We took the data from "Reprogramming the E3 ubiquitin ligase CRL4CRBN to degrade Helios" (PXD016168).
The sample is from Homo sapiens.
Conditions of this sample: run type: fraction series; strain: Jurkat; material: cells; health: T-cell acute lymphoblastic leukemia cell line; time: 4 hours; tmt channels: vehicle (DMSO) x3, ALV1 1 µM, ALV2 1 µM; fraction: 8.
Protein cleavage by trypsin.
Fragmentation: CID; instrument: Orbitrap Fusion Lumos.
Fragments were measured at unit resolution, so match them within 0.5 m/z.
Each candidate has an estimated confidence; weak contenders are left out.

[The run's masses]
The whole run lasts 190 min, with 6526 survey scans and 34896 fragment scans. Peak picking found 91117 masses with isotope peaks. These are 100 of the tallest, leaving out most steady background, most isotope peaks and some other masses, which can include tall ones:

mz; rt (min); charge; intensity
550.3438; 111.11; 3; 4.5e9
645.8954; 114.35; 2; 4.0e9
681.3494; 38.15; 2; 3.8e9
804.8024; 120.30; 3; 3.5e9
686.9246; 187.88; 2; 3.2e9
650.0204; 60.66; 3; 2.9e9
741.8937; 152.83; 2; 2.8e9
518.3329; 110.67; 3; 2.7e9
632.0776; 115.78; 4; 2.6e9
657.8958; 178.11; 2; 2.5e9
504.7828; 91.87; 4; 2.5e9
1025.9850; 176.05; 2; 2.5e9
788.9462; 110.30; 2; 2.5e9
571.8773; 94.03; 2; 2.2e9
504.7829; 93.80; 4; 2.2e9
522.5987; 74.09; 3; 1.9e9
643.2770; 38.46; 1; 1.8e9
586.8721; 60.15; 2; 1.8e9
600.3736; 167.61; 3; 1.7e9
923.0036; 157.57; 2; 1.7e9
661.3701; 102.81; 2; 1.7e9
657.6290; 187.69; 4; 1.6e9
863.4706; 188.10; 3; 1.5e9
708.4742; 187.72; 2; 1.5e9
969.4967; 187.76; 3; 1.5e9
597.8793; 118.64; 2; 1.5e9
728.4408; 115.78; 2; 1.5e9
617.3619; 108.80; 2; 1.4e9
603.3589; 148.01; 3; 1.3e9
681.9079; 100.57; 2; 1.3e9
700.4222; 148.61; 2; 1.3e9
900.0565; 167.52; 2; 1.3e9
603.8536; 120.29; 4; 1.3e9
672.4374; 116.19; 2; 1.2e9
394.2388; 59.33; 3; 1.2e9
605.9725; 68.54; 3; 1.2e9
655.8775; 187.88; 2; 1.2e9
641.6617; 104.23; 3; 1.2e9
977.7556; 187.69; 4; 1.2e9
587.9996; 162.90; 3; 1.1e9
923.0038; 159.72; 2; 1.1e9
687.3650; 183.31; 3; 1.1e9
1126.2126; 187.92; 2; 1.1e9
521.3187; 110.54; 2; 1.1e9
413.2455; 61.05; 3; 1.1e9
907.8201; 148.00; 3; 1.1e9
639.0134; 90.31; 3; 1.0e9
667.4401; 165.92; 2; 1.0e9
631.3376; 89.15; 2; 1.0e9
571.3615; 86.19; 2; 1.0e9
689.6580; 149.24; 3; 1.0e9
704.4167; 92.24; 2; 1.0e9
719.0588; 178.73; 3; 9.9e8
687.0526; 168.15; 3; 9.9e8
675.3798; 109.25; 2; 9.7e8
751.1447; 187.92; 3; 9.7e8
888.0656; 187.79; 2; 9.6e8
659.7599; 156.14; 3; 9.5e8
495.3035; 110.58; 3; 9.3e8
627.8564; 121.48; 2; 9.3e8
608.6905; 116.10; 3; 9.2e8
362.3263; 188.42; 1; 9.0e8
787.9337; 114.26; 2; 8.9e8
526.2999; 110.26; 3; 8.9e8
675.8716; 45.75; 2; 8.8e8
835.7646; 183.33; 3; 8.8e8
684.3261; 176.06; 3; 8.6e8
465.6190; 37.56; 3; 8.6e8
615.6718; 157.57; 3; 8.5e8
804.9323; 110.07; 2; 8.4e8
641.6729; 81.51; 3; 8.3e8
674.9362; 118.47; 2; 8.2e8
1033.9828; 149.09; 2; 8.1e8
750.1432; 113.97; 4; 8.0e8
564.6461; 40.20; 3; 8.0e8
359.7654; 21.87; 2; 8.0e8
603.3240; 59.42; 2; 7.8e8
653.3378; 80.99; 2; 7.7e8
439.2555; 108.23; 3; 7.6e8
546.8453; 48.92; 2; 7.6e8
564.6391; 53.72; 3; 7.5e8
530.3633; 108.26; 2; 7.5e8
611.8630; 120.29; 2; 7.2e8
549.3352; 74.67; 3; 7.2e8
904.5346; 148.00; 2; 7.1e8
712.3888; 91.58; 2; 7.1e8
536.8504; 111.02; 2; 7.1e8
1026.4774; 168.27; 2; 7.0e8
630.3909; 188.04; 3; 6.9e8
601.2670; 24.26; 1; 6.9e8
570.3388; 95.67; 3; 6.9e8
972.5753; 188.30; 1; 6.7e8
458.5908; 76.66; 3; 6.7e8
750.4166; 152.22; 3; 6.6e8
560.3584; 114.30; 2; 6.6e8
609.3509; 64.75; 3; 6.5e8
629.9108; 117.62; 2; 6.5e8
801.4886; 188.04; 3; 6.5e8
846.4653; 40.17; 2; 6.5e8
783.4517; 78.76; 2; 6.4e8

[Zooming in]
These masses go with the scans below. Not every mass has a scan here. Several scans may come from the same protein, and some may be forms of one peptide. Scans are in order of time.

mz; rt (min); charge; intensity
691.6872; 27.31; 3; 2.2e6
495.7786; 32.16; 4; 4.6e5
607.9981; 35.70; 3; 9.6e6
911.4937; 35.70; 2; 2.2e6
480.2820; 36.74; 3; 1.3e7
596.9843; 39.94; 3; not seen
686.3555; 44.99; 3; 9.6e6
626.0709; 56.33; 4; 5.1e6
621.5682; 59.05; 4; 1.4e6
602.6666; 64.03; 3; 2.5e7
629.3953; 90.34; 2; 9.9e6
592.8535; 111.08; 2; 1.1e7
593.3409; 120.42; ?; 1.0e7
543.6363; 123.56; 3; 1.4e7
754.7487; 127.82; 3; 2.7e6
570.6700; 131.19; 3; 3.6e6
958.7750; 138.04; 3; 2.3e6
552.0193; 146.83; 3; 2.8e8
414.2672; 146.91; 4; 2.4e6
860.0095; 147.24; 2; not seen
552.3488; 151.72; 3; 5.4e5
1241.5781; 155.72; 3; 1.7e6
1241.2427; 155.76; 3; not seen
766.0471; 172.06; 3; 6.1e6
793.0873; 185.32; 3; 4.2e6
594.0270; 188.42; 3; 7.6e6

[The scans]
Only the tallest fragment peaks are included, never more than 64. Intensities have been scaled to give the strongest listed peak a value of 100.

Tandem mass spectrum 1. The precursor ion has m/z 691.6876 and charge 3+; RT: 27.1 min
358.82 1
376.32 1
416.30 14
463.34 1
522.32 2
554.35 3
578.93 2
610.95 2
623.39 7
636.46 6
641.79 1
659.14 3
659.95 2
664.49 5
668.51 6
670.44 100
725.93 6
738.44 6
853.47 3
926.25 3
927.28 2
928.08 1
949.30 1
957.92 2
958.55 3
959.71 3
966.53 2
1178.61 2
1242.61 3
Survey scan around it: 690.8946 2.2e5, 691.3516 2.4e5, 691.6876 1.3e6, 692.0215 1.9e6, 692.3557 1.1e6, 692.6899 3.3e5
Identified fragments:
* 376.32 = y1
* 463.34 = y2
* 623.39 = y3
* 738.44 = y4
* 853.47 = y5
* 966.53 = y6
* 1242.61 = y8
* 416.30 = b3++
* 554.35 = b5++
* 668.51 = b7++
* 725.93 = b8++
* 670.44 = y9-H2O++
Best hit: [TMT6plex]-K[TMT6plex]EDM[Oxidation]ELDDC[Carbamidomethyl]SK[TMT6plex]
Estimated confidence: 99%
Also possible: none in contention
Source protein: Sarcoplasmic/endoplasmic reticulum calcium ATPase 3 (ATP2A3, Q93084)

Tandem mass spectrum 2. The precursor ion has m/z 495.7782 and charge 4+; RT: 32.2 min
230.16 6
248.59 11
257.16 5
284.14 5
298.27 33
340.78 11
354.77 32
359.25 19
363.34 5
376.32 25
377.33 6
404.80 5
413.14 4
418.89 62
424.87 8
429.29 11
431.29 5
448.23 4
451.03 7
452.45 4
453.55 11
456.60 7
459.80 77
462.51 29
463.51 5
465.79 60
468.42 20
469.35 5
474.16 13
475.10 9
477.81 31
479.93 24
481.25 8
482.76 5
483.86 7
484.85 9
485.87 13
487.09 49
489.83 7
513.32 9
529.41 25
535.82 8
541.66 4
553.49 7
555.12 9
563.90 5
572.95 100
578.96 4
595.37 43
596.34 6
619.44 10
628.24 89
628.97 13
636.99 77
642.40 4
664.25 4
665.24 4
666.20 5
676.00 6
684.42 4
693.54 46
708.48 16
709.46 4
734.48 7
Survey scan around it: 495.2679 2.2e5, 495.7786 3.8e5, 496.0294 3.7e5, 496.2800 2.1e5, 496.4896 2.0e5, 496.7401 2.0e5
Identified fragments:
* 376.32 = y1
* 513.32 = y2
* 642.40 = y3
* 429.29 = y5++
* 485.87 = y6++
* 529.41 = y7++
* 572.95 = y8++
* 636.99 = y9++
* 693.54 = y10++
* 359.25 = b1
* 595.37 = b3
* 298.27 = b3++
* 708.48 = b4
* 354.77 = b4++
* 418.89 = b5++
* 462.51 = b6++
* 468.42 = a2
* 377.33 = y1 isotope
* 596.34 = b3 isotope
* 709.46 = b4 isotope
Best hit: [TMT6plex]-EHVLQSSLSQEHK[TMT6plex]
Estimated confidence: 99%
Also possible: none in contention
Source protein: DNA-binding protein RFX5 (RFX5, P48382)

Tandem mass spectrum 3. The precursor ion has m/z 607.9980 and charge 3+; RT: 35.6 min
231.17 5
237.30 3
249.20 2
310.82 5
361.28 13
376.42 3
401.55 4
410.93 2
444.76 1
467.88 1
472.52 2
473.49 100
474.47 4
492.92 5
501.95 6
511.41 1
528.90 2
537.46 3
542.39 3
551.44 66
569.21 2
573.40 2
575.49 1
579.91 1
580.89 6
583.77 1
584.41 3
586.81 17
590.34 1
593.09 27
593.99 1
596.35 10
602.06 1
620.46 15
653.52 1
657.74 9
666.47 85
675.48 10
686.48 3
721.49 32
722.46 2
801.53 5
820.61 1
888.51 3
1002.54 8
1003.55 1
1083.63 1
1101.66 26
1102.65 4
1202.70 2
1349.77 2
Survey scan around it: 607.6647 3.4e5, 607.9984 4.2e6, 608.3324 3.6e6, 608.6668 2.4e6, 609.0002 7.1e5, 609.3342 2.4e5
Identified fragments:
* 376.42 = y1
* 473.49 = y2
* 237.30 = y2++
* 620.46 = y3
* 310.82 = y3++
* 721.49 = y4
* 361.28 = y4++
* 820.61 = y5
* 410.93 = y5++
* 573.40 = b3
* 686.48 = b4
* 801.53 = b5
* 888.51 = b6
* 1002.54 = b7
* 501.95 = b7++
* 1101.66 = b8
* 551.44 = b8++
* 1202.70 = b9
* 1349.77 = b10
* 675.48 = b10++
* 492.92 = b7-H2O++
* 542.39 = b8-H2O++
* 593.09 = b9-H2O++
* 666.47 = b10-H2O++
* 474.47 = y2 isotope
* 722.46 = y4 isotope
* 1003.55 = b7 isotope
* 1102.65 = b8 isotope
Best hit: [TMT6plex]-SQQLDSNVTM[Oxidation]PK[TMT6plex]
Estimated confidence: 99%
Also possible: none in contention
Source protein: Gem-associated protein 2 (GEMIN2, O14893)

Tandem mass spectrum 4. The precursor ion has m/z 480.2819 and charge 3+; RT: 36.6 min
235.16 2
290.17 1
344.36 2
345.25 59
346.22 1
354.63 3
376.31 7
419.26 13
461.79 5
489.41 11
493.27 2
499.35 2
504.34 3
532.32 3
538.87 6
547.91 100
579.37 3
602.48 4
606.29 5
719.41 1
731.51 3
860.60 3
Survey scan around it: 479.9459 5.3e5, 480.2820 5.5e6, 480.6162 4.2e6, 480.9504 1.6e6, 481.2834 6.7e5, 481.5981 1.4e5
Identified fragments:
* 376.31 = y1
* 489.41 = y2
* 602.48 = y3
* 731.51 = y4
* 860.60 = y5
* 547.91 = y7++
* 345.25 = b1
* 579.37 = b3
* 354.63 = b4++
* 419.26 = b5++
* 532.32 = b7++
* 538.87 = y7-H2O++
Best hit: [TMT6plex]-DPHEEILK[TMT6plex]
Estimated confidence: 99%
Also possible: none in contention
Source protein: Centrin-3 (CETN3, O15182)

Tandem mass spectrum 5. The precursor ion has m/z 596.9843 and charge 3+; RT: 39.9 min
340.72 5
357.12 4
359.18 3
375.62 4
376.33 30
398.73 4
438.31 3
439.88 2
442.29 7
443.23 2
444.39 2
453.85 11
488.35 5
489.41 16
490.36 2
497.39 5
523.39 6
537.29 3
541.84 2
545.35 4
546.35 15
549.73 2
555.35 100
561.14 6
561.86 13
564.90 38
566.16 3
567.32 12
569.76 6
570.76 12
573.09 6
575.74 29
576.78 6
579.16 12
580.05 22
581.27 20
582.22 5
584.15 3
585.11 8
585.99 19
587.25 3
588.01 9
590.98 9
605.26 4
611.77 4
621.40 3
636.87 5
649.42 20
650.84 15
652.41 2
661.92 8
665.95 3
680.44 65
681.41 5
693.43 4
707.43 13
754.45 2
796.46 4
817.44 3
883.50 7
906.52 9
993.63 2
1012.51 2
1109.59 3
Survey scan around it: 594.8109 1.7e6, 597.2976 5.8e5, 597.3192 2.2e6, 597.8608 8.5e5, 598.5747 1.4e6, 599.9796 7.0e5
Identified fragments:
* 376.33 = y1
* 489.41 = y2
* 649.42 = y3
* 796.46 = y4
* 398.73 = y4++
* 883.50 = y5
* 442.29 = y5++
* 1012.51 = y6
* 1109.59 = y7
* 555.35 = y7++
* 438.31 = b2
* 567.32 = b3
* 680.44 = b4
* 340.72 = b4++
* 906.52 = b6
* 453.85 = b6++
* 993.63 = b7
* 570.76 = b8++
* 650.84 = b9++
* 707.43 = b10++
* 546.35 = y7-H2O++
* 561.86 = b8-H2O++
* 590.98 = parent-H2O+++
* 490.36 = y2 isotope
* 681.41 = b4 isotope
Best hit: [TMT6plex]-AHELPESM[Oxidation]C[Carbamidomethyl]LK[TMT6plex]
Estimated confidence: 99%
Also possible: none in contention
Source protein: Mucosa-associated lymphoid tissue lymphoma translocation protein 1 (MALT1, Q9UDY8)

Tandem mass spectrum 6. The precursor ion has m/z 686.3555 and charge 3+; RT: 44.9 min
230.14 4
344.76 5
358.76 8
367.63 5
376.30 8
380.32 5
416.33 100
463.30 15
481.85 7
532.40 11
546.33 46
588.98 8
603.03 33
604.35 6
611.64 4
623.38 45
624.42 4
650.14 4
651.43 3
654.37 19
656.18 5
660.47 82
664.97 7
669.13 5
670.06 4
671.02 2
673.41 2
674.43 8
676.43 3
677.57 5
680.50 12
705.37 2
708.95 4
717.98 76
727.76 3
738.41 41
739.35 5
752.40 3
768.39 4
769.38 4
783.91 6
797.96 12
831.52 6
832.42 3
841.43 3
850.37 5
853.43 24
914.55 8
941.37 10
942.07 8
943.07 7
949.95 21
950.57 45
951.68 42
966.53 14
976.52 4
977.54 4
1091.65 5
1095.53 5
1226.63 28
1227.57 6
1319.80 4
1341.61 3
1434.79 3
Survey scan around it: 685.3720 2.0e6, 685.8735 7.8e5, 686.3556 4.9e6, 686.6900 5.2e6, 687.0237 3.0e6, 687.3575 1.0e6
Against scan 1, the neutral mass is about 16.00 Da lighter. Recurring here: scan 1's b3++, y1, y2, y3, y4, y5 and y6. Moved by the same mass, divided by the ion's charge: that scan's b5++ to 546.33, b7++ to 660.47, b8++ to 717.98, y8 to 1226.63.
Identified fragments:
* 376.30 = y1
* 463.30 = y2
* 623.38 = y3
* 738.41 = y4
* 853.43 = y5
* 966.53 = y6
* 1095.53 = y7
* 1226.63 = y8
* 1341.61 = y9
* 358.76 = b2++
* 831.52 = b3
* 416.33 = b3++
* 481.85 = b4++
* 1091.65 = b5
* 546.33 = b5++
* 603.03 = b6++
* 1319.80 = b7
* 660.47 = b7++
* 1434.79 = b8
* 717.98 = b8++
* 797.96 = b9++
* 841.43 = b10++
* 651.43 = b7-H2O++
* 708.95 = b8-H2O++
* 680.50 = parent-H2O+++
* 624.42 = y3 isotope
* 739.35 = y4 isotope
* 1227.57 = y8 isotope
Best hit: [TMT6plex]-K[TMT6plex]EDMELDDC[Carbamidomethyl]SK[TMT6plex]
Estimated confidence: 99%
Also possible: none in contention
Source protein: Sarcoplasmic/endoplasmic reticulum calcium ATPase 3 (ATP2A3, Q93084)

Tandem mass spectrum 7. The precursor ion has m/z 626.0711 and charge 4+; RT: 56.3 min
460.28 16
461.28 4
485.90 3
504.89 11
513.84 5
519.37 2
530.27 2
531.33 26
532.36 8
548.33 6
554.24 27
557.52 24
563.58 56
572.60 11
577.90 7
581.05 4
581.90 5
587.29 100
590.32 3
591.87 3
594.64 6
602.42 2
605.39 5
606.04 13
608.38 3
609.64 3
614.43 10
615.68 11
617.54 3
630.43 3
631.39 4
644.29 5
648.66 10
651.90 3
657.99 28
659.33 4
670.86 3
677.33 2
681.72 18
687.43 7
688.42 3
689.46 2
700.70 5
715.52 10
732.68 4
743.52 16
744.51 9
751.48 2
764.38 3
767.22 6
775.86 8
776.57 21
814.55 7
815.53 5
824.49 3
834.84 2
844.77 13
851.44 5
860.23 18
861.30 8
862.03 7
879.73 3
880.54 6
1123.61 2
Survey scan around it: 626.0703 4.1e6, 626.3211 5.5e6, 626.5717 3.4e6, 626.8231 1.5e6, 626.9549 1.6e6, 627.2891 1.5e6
Identified fragments:
* 460.28 = y4
* 531.33 = y5
* 630.43 = y6
* 743.52 = y7
* 814.55 = y8
* 606.04 = y17+++
* 687.43 = b4
* 844.77 = b13++
* 563.58 = b13+++
* 587.29 = b14+++
* 657.99 = b16+++
* 461.28 = y4 isotope
* 532.36 = y5 isotope
* 688.42 = b4 isotope
Best hit: [TMT6plex]-NIDDGTSDRPYSHALVAGIDR
Estimated confidence: 99%
Also possible: none in contention
Source protein: Large ribosomal subunit protein eL27 (RPL27, P61353)

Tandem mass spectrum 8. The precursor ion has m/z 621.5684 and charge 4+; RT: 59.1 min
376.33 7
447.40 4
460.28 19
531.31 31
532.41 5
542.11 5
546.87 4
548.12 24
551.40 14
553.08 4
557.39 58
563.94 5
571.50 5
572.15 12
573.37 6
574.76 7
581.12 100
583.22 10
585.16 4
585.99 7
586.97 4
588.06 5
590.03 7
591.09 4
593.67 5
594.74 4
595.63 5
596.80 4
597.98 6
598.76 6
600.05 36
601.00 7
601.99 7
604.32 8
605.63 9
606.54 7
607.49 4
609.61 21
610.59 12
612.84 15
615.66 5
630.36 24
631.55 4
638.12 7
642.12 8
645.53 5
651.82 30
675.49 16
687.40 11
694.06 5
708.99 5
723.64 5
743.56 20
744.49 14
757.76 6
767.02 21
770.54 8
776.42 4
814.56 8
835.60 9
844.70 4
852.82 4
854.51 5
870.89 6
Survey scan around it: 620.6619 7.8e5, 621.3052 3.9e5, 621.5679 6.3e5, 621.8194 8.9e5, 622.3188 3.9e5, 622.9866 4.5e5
Identified fragments:
* 460.28 = y4
* 531.31 = y5
* 630.36 = y6
* 743.56 = y7
* 814.56 = y8
* 776.42 = y14++
* 600.05 = y17+++
* 687.40 = b4
* 767.02 = b12++
* 835.60 = b13++
* 557.39 = b13+++
* 651.82 = b16+++
* 675.49 = b17+++
* 770.54 = b20+++
* 581.12 = b14+++ or y16+++
* 532.41 = y5 isotope
* 631.55 = y6 isotope
Best hit: [TMT6plex]-NIDDGTSD[Dehydrated]RPYSHALVAGIDR
Estimated confidence: 40%
Also possible: [TMT6plex]-NIDDGT[Dehydrated]SDRPYSHALVAGIDR, probability 15%; [TMT6plex]-NIDDGTSDRPYS[Dehydrated]HALVAGIDR, probability 15%; [TMT6plex]-NIDDGTS[Dehydrated]DRPYSHALVAGIDR, probability 15%; another sequence or form, probability 15%
Source protein: Large ribosomal subunit protein eL27 (RPL27, P61353), if the peptide is right

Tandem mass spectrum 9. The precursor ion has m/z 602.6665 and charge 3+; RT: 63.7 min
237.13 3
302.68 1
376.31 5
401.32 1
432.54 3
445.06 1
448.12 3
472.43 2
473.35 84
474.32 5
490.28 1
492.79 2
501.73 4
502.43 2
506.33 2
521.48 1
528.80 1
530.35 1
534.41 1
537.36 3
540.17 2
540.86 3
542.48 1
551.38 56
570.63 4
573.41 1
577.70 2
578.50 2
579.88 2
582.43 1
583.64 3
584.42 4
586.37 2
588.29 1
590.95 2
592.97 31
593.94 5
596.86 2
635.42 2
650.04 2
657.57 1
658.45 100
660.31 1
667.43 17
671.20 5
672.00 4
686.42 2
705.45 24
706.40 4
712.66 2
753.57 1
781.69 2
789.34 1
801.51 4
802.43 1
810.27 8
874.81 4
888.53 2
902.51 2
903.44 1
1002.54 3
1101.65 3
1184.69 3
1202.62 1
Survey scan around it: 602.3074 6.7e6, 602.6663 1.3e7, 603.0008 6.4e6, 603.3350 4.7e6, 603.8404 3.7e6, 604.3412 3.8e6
Relative to scan 3, this peptide measures about 15.99 Da lighter. The peaks in common include scan 3's b6, b7, b7++, b8, b8++, y1, y2 and y2++. Shifted by that mass, divided by the ion's charge: that scan's b10++ to 667.43, y4 to 705.45.
Identified fragments:
* 376.31 = y1
* 473.35 = y2
* 237.13 = y2++
* 705.45 = y4
* 801.51 = b5
* 888.53 = b6
* 1002.54 = b7
* 501.73 = b7++
* 1101.65 = b8
* 551.38 = b8++
* 667.43 = b10++
* 492.79 = b7-H2O++
* 1184.69 = b9-H2O
* 592.97 = b9-H2O++
* 658.45 = b10-H2O++ or a4
* 474.32 = y2 isotope
* 706.40 = y4 isotope
* 802.43 = b5 isotope
Best hit: [TMT6plex]-SQQLDSNVTMPK[TMT6plex]
Estimated confidence: 99%
Also possible: none in contention
Source protein: Gem-associated protein 2 (GEMIN2, O14893)

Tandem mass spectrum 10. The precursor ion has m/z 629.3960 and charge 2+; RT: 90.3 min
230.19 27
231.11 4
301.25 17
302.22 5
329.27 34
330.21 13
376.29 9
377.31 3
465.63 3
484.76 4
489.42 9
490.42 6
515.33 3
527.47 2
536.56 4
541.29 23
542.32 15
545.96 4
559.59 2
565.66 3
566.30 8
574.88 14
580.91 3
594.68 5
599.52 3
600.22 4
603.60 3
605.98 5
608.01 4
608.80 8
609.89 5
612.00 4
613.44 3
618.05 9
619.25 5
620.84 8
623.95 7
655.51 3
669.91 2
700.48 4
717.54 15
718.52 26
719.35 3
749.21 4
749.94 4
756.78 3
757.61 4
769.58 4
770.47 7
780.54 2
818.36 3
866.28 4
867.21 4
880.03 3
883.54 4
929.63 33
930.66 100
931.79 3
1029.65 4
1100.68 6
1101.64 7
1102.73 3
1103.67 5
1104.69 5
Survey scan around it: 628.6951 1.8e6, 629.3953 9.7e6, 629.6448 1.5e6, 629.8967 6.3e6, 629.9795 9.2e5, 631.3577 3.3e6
Identified fragments:
* 376.29 = y1
* 489.42 = y2
* 717.54 = y4
* 929.63 = y6
* 329.27 = b1
* 541.29 = b3
* 769.58 = b5
* 700.48 = y4-NH3
* 301.25 = a1
* 377.31 = y1 isotope
Best hit: [TMT6plex]-VPDVELK[TMT6plex]
Estimated confidence: 30%
Also possible: [TMT6plex]-VPDVEIK[TMT6plex], probability 30%; another sequence or form, probability 40%
Source protein: Neuroblast differentiation-associated protein AHNAK (AHNAK, Q09666), if the peptide is right

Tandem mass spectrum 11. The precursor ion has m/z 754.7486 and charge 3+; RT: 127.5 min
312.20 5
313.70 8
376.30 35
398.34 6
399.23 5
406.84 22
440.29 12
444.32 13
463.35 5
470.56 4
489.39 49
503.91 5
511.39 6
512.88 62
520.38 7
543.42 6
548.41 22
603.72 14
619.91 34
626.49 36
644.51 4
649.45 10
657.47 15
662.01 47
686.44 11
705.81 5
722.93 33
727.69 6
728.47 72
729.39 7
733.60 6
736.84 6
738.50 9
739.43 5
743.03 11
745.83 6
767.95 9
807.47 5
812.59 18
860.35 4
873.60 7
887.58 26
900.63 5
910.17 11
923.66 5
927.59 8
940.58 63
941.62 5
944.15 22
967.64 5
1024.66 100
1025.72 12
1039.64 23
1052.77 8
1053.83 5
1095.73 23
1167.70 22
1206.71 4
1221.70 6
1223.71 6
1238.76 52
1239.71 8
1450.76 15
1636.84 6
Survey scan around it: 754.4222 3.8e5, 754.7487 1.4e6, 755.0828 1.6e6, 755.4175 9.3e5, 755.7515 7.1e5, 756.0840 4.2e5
Identified fragments:
* 376.30 = y1
* 489.39 = y2
* 626.49 = y3
* 313.70 = y3++
* 812.59 = y4
* 406.84 = y4++
* 927.59 = y5
* 1024.66 = y6
* 512.88 = y6++
* 1095.73 = y7
* 548.41 = y7++
* 1223.71 = y8
* 662.01 = y9++
* 767.95 = y11++
* 910.17 = y14++
* 967.64 = y15++
* 444.32 = b2
* 543.42 = b3
* 657.47 = b4
* 728.47 = b5
* 940.58 = b7
* 1039.64 = b8
* 520.38 = b8++
* 1167.70 = b9
* 1238.76 = b10
* 619.91 = b10++
* 1450.76 = b12
* 1636.84 = b13
* 887.58 = b14++
* 944.15 = b15++
* 1206.71 = y8-NH3
* 807.47 = b6-H2O
* 511.39 = b8-H2O++
* 1221.70 = b10-NH3
* 729.39 = b5 isotope
* 941.62 = b7 isotope
* 1025.72 = y6 isotope
* 1239.71 = b10 isotope
Best hit: [TMT6plex]-VDVNAPDVQAPDWHLK[TMT6plex]
Estimated confidence: 99%
Also possible: none in contention
Source protein: Neuroblast differentiation-associated protein AHNAK (AHNAK, Q09666)

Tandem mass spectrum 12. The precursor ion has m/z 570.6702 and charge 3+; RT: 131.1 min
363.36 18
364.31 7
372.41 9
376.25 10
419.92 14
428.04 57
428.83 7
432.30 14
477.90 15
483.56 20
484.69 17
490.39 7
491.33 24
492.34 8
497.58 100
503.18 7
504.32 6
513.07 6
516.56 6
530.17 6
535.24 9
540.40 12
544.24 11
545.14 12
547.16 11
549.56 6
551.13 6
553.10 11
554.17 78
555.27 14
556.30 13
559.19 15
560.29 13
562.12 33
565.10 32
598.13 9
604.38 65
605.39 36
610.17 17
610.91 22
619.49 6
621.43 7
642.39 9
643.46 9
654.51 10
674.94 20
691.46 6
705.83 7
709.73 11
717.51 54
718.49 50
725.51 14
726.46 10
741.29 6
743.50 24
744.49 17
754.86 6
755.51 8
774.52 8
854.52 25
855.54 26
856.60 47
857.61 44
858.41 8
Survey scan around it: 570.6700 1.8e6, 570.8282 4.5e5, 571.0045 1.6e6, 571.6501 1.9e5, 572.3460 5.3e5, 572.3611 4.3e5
Identified fragments:
* 363.36 = y3
* 491.33 = y4
* 604.38 = y5
* 717.51 = y6
* 854.52 = y7
* 428.04 = y7++
* 432.30 = b2
* 642.39 = b4
* 743.50 = b5
* 856.60 = b6
* 497.58 = b7++
* 554.17 = b8++
* 725.51 = b5-H2O
* 565.10 = parent-H2O+++
* 492.34 = y4 isotope
Best hit: [TMT6plex]-AMPITLHLLQSTR
Estimated confidence: 99%
Also possible: none in contention
Source protein: Transcription elongation factor A protein 2 (TCEA2, Q15560)

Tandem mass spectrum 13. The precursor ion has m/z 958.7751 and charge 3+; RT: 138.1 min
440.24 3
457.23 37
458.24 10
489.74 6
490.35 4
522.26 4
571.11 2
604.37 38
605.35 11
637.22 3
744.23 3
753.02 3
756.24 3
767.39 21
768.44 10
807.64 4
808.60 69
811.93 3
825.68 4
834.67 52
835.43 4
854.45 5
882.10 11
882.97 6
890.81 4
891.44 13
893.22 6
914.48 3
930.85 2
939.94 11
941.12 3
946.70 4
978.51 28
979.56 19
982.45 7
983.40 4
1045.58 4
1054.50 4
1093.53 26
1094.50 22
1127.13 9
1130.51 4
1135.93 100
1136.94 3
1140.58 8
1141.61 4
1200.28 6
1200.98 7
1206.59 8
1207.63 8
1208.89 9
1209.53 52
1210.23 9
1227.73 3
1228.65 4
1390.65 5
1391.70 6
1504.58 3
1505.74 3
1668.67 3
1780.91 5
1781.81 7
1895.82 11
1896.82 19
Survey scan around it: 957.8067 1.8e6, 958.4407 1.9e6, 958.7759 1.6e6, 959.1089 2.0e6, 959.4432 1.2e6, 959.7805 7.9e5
Identified fragments:
* 457.23 = y4
* 604.37 = y5
* 978.51 = y8
* 489.74 = y8++
* 1093.53 = y9
* 1206.59 = y10
* 854.45 = b5
* 982.45 = b6
* 1140.58 = b8
* 1390.65 = b10
* 1505.74 = b11
* 1668.67 = b12
* 834.67 = b12++
* 1781.81 = b13
* 891.44 = b13++
* 1896.82 = b14
* 1135.93 = b17++
* 440.24 = y4-NH3
* 939.94 = b14-H2O++
* 1127.13 = b17-H2O++
* 767.39 = y6 or b4
* 1209.53 = b18++ or b9-H2O
* 458.24 = y4 isotope
* 605.35 = y5 isotope
* 979.56 = y8 isotope
* 983.40 = b6 isotope
* 1094.50 = y9 isotope
* 1141.61 = b8 isotope
Best hit: [TMT6plex]-DYC[Carbamidomethyl]VSQGTSYN[Deamidated]YLDPNYFPANR
Estimated confidence: 35%
Also possible: [TMT6plex]-DYC[Carbamidomethyl]VSQGTSYNYLDPNYFPANR at M+1, probability 30%; [TMT6plex]-DYC[Carbamidomethyl]VSQ[Deamidated]GTSYNYLDPNYFPANR, probability 20%; another sequence or form, probability 15%
Source protein: ZZ-type zinc finger-containing protein 3 (ZZZ3, Q8IYH5)

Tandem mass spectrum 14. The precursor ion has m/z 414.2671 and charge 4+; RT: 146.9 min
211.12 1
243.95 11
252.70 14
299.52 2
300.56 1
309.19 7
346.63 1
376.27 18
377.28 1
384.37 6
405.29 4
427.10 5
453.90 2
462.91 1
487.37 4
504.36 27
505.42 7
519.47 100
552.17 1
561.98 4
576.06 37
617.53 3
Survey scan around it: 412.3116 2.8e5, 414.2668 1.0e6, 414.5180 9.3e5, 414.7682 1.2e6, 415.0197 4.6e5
Identified fragments:
* 376.27 = y1
* 504.36 = y2
* 252.70 = y2++
* 617.53 = y3
* 309.19 = y3++
* 519.47 = b7++
* 576.06 = b8++
* 487.37 = y2-NH3
* 561.98 = y8-H2O++
* 505.42 = y2 isotope
Best hit: [TMT6plex]-FHLISPLIQK[TMT6plex]
Estimated confidence: 99%
Also possible: none in contention
Source protein: Nardilysin (NRDC, O43847)

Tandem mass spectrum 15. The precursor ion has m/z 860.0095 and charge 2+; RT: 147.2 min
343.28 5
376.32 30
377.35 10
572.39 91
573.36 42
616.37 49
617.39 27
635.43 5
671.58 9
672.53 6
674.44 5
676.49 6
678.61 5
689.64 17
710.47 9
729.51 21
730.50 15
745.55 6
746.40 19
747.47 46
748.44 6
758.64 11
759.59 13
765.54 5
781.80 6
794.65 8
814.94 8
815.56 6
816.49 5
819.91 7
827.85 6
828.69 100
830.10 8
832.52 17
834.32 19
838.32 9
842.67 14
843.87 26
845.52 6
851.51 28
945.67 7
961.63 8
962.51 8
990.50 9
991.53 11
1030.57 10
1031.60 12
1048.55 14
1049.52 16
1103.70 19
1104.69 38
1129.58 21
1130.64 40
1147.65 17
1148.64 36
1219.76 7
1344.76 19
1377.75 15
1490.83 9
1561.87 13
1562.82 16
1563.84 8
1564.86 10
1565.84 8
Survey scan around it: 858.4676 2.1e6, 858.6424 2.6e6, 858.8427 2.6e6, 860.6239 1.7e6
Identified fragments:
* 376.32 = y1
* 572.39 = y3
* 671.58 = y4
* 758.64 = y5
* 990.50 = y7
* 1103.70 = y8
* 343.28 = b1
* 616.37 = b4
* 729.51 = b5
* 961.63 = b7
* 1048.55 = b8
* 1147.65 = b9
* 1030.57 = b8-H2O
* 1129.58 = b9-H2O
* 832.52 = a6
* 377.35 = y1 isotope
* 573.36 = y3 isotope
Best hit: [TMT6plex]-LGTDLMTSVPVK[TMT6plex]
Estimated confidence: 99%
Also possible: none in contention
Source protein: F-box/WD repeat-containing protein 4 (FBXW4, P57775)

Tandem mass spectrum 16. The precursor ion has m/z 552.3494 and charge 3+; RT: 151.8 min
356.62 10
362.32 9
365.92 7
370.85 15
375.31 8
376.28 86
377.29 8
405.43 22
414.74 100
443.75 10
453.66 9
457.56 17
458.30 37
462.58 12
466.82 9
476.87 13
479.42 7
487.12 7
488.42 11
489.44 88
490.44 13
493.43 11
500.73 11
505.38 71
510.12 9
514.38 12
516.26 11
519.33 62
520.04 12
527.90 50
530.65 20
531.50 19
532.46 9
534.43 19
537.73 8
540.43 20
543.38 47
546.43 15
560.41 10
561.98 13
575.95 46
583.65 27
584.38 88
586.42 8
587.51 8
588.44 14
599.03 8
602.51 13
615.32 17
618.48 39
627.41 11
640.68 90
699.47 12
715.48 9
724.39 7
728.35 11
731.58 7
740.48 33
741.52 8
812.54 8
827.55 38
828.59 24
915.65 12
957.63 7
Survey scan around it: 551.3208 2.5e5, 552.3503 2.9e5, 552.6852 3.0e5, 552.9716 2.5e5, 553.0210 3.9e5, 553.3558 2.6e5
Against scan 14, this peptide measures about 0.99 Da heavier. The peaks in common include scan 14's b7++, b8++ and y1.
Identified fragments:
* 376.28 = y1
* 505.38 = y2
* 618.48 = y3
* 731.58 = y4
* 915.65 = y6
* 458.30 = y6++
* 377.29 = b1
* 514.38 = b2
* 627.41 = b3
* 740.48 = b4
* 370.85 = b4++
* 827.55 = b5
* 519.33 = b7++
* 575.95 = b8++
* 640.68 = b9++
* 405.43 = b5-H2O++
* 414.74 = y5++ or b5++
* 546.43 = parent-H2O+++
* 741.52 = b4 isotope
Best hit: [TMT6plex]-FHLISPLIQ[Deamidated]K[TMT6plex]
Estimated confidence: 99%
Also possible: none in contention
Source protein: Nardilysin (NRDC, O43847)

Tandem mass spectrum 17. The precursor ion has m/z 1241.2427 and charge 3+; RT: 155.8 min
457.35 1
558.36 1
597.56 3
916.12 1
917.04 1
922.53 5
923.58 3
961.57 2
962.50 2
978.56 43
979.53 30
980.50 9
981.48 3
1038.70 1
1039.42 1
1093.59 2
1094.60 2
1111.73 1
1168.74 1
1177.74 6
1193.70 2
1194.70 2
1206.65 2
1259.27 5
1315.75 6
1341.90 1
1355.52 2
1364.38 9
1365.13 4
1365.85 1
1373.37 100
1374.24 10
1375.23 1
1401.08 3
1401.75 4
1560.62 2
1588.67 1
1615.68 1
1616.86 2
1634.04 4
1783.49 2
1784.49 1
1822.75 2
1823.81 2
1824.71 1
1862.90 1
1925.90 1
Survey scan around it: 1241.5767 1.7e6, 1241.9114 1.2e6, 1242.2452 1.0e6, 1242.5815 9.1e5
Identified fragments:
* 978.56 = y8
* 1093.59 = y9
* 1401.08 = y23++
* 922.53 = b6
* 597.56 = b8++
* 923.58 = b6 isotope
* 979.53 = y8 isotope
* 1094.60 = y9 isotope
Best hit: [TMT6plex]-SETFLDRDYC[Carbamidomethyl]VSQGTSYNYLDPNYFPANR
Estimated confidence: 90%
Also possible: none in contention
Source protein: ZZ-type zinc finger-containing protein 3 (ZZZ3, Q8IYH5)

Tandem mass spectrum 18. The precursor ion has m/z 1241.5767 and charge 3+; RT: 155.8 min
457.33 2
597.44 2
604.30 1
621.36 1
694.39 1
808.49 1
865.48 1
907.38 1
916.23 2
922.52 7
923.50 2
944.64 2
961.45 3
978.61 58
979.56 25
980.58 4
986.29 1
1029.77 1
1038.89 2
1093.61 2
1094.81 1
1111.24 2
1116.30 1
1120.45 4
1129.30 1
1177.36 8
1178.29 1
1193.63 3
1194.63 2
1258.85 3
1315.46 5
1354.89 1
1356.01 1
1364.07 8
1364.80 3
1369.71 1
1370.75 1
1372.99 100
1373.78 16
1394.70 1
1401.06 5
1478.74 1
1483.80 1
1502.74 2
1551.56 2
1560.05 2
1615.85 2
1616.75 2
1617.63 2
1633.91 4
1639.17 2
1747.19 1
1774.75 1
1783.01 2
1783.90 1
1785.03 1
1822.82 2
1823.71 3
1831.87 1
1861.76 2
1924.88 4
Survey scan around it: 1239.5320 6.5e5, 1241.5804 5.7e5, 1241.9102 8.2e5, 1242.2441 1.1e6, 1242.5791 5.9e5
Relative to scan 17, the neutral mass is about 1.00 Da heavier. The peaks in common include scan 17's b6, b8++, y8 and y23++.
Identified fragments:
* 978.61 = y8
* 1401.06 = y23++
* 922.52 = b6
* 1193.63 = b8
* 597.44 = b8++
* 1120.45 = b17++
* 1372.99 = b21++
* 1633.91 = b25++
* 961.45 = y8-NH3
* 1364.07 = b21-H2O++
* 923.50 = b6 isotope
* 979.56 = y8 isotope
* 1194.63 = b8 isotope
Best hit: [TMT6plex]-SETFLDRDYC[Carbamidomethyl]VSQ[Deamidated]GTSYNYLDPNYFPANR
Estimated confidence: 80%
Also possible: another sequence or form, probability 20%
Source protein: ZZ-type zinc finger-containing protein 3 (ZZZ3, Q8IYH5), if the peptide is right

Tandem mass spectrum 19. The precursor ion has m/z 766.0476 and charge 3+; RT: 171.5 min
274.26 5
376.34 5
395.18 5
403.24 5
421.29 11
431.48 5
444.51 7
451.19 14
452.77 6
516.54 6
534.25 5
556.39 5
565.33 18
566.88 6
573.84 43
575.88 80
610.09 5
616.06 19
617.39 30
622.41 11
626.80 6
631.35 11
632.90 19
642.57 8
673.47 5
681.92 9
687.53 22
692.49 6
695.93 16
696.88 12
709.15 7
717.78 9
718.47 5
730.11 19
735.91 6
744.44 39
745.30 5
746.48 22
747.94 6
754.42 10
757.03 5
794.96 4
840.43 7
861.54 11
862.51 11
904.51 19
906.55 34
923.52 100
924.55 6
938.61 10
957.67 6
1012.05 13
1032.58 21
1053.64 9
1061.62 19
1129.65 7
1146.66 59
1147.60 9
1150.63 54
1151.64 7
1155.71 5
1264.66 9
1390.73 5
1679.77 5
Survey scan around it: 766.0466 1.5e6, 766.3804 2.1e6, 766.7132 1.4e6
Identified fragments:
* 274.26 = y2
* 421.29 = y3
* 617.39 = y5
* 746.48 = y6
* 906.55 = y7
* 1053.64 = y8
* 1150.63 = y9
* 575.88 = y9++
* 1264.66 = y10
* 632.90 = y10++
* 631.35 = b3
* 744.44 = b4
* 904.51 = b5
* 452.77 = b5++
* 1032.58 = b6
* 1146.66 = b7
* 573.84 = b7++
* 622.41 = b8++
* 1390.73 = b9
* 695.93 = b9++
* 1679.77 = b11
* 840.43 = b11++
* 938.61 = b13++
* 1012.05 = b14++
* 1061.62 = b15++
* 403.24 = y3-H2O
* 566.88 = y9-H2O++
* 1129.65 = b7-NH3
* 745.30 = b4 isotope
* 1147.60 = b7 isotope
* 1151.64 = y9 isotope
Best hit: [TMT6plex]-LC[Carbamidomethyl]QIC[Carbamidomethyl]QNPFC[Carbamidomethyl]EPVFVR
Estimated confidence: 99%
Also possible: none in contention
Source protein: Transforming growth factor-beta receptor-associated protein 1 (TGFBRAP1, Q8WUH2)

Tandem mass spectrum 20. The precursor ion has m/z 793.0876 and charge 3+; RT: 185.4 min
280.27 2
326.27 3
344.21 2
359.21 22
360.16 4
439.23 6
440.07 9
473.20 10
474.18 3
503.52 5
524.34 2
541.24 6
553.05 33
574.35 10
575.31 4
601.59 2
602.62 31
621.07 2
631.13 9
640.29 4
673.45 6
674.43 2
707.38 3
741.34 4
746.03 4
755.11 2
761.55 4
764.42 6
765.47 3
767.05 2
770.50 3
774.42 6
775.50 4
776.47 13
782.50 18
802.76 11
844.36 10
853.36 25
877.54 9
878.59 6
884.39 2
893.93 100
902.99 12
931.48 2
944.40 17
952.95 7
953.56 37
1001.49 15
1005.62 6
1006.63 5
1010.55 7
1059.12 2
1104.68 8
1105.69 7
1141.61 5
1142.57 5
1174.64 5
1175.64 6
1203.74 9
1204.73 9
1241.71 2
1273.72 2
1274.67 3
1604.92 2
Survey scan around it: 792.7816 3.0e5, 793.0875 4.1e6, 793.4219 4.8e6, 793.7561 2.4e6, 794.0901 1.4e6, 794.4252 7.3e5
Identified fragments: -
Best hit: unidentified

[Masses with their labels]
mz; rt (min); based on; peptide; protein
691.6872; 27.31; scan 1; [TMT6plex]-K[TMT6plex]EDM[Oxidation]ELDDC[Carbamidomethyl]SK[TMT6plex]; ATP2A3
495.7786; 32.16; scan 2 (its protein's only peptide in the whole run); [TMT6plex]-EHVLQSSLSQEHK[TMT6plex]; RFX5 (rests on one peptide)
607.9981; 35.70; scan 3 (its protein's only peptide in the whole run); [TMT6plex]-SQQLDSNVTM[Oxidation]PK[TMT6plex]; GEMIN2 (rests on one peptide)
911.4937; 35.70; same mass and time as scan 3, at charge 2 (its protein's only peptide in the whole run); [TMT6plex]-SQQLDSNVTM[Oxidation]PK[TMT6plex]; GEMIN2 (rests on one peptide)
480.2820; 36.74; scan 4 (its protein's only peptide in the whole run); [TMT6plex]-DPHEEILK[TMT6plex]; CETN3 (rests on one peptide)
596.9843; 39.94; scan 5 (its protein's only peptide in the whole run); [TMT6plex]-AHELPESM[Oxidation]C[Carbamidomethyl]LK[TMT6plex]; MALT1 (rests on one peptide)
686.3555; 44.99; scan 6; [TMT6plex]-K[TMT6plex]EDMELDDC[Carbamidomethyl]SK[TMT6plex]; ATP2A3
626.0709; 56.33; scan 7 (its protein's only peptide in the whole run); [TMT6plex]-NIDDGTSDRPYSHALVAGIDR; RPL27 (rests on one peptide)
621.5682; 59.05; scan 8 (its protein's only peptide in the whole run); [TMT6plex]-NIDDGTSD[Dehydrated]RPYSHALVAGIDR (only a guess); RPL27, if the peptide is right (rests on one peptide)
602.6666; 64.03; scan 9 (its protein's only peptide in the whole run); [TMT6plex]-SQQLDSNVTMPK[TMT6plex]; GEMIN2 (rests on one peptide)
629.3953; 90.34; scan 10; [TMT6plex]-VPDVELK[TMT6plex] (only a guess); AHNAK, if the peptide is right
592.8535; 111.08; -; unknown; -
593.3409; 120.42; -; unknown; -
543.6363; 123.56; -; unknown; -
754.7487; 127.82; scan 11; [TMT6plex]-VDVNAPDVQAPDWHLK[TMT6plex]; AHNAK
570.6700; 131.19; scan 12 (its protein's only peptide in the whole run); [TMT6plex]-AMPITLHLLQSTR; TCEA2 (rests on one peptide)
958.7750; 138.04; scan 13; [TMT6plex]-DYC[Carbamidomethyl]VSQGTSYN[Deamidated]YLDPNYFPANR (uncertain); ZZZ3
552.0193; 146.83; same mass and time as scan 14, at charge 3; [TMT6plex]-FHLISPLIQK[TMT6plex]; NRDC
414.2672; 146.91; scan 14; [TMT6plex]-FHLISPLIQK[TMT6plex]; NRDC
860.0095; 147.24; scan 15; [TMT6plex]-LGTDLMTSVPVK[TMT6plex]; FBXW4
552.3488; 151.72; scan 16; [TMT6plex]-FHLISPLIQ[Deamidated]K[TMT6plex]; NRDC
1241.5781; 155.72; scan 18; [TMT6plex]-SETFLDRDYC[Carbamidomethyl]VSQ[Deamidated]GTSYNYLDPNYFPANR (uncertain); ZZZ3, if the peptide is right
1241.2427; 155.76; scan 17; [TMT6plex]-SETFLDRDYC[Carbamidomethyl]VSQGTSYNYLDPNYFPANR; ZZZ3
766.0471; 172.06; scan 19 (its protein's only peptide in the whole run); [TMT6plex]-LC[Carbamidomethyl]QIC[Carbamidomethyl]QNPFC[Carbamidomethyl]EPVFVR; TGFBRAP1 (rests on one peptide)
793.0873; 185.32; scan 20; unknown; -
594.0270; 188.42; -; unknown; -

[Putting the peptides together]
- Scans 13 and 17: 2 peptides of ZZ-type zinc finger-containing protein 3 (ZZZ3, Q8IYH5). These scans cover residues 875-903 of its 903 residues. Scan 18 may belong here too.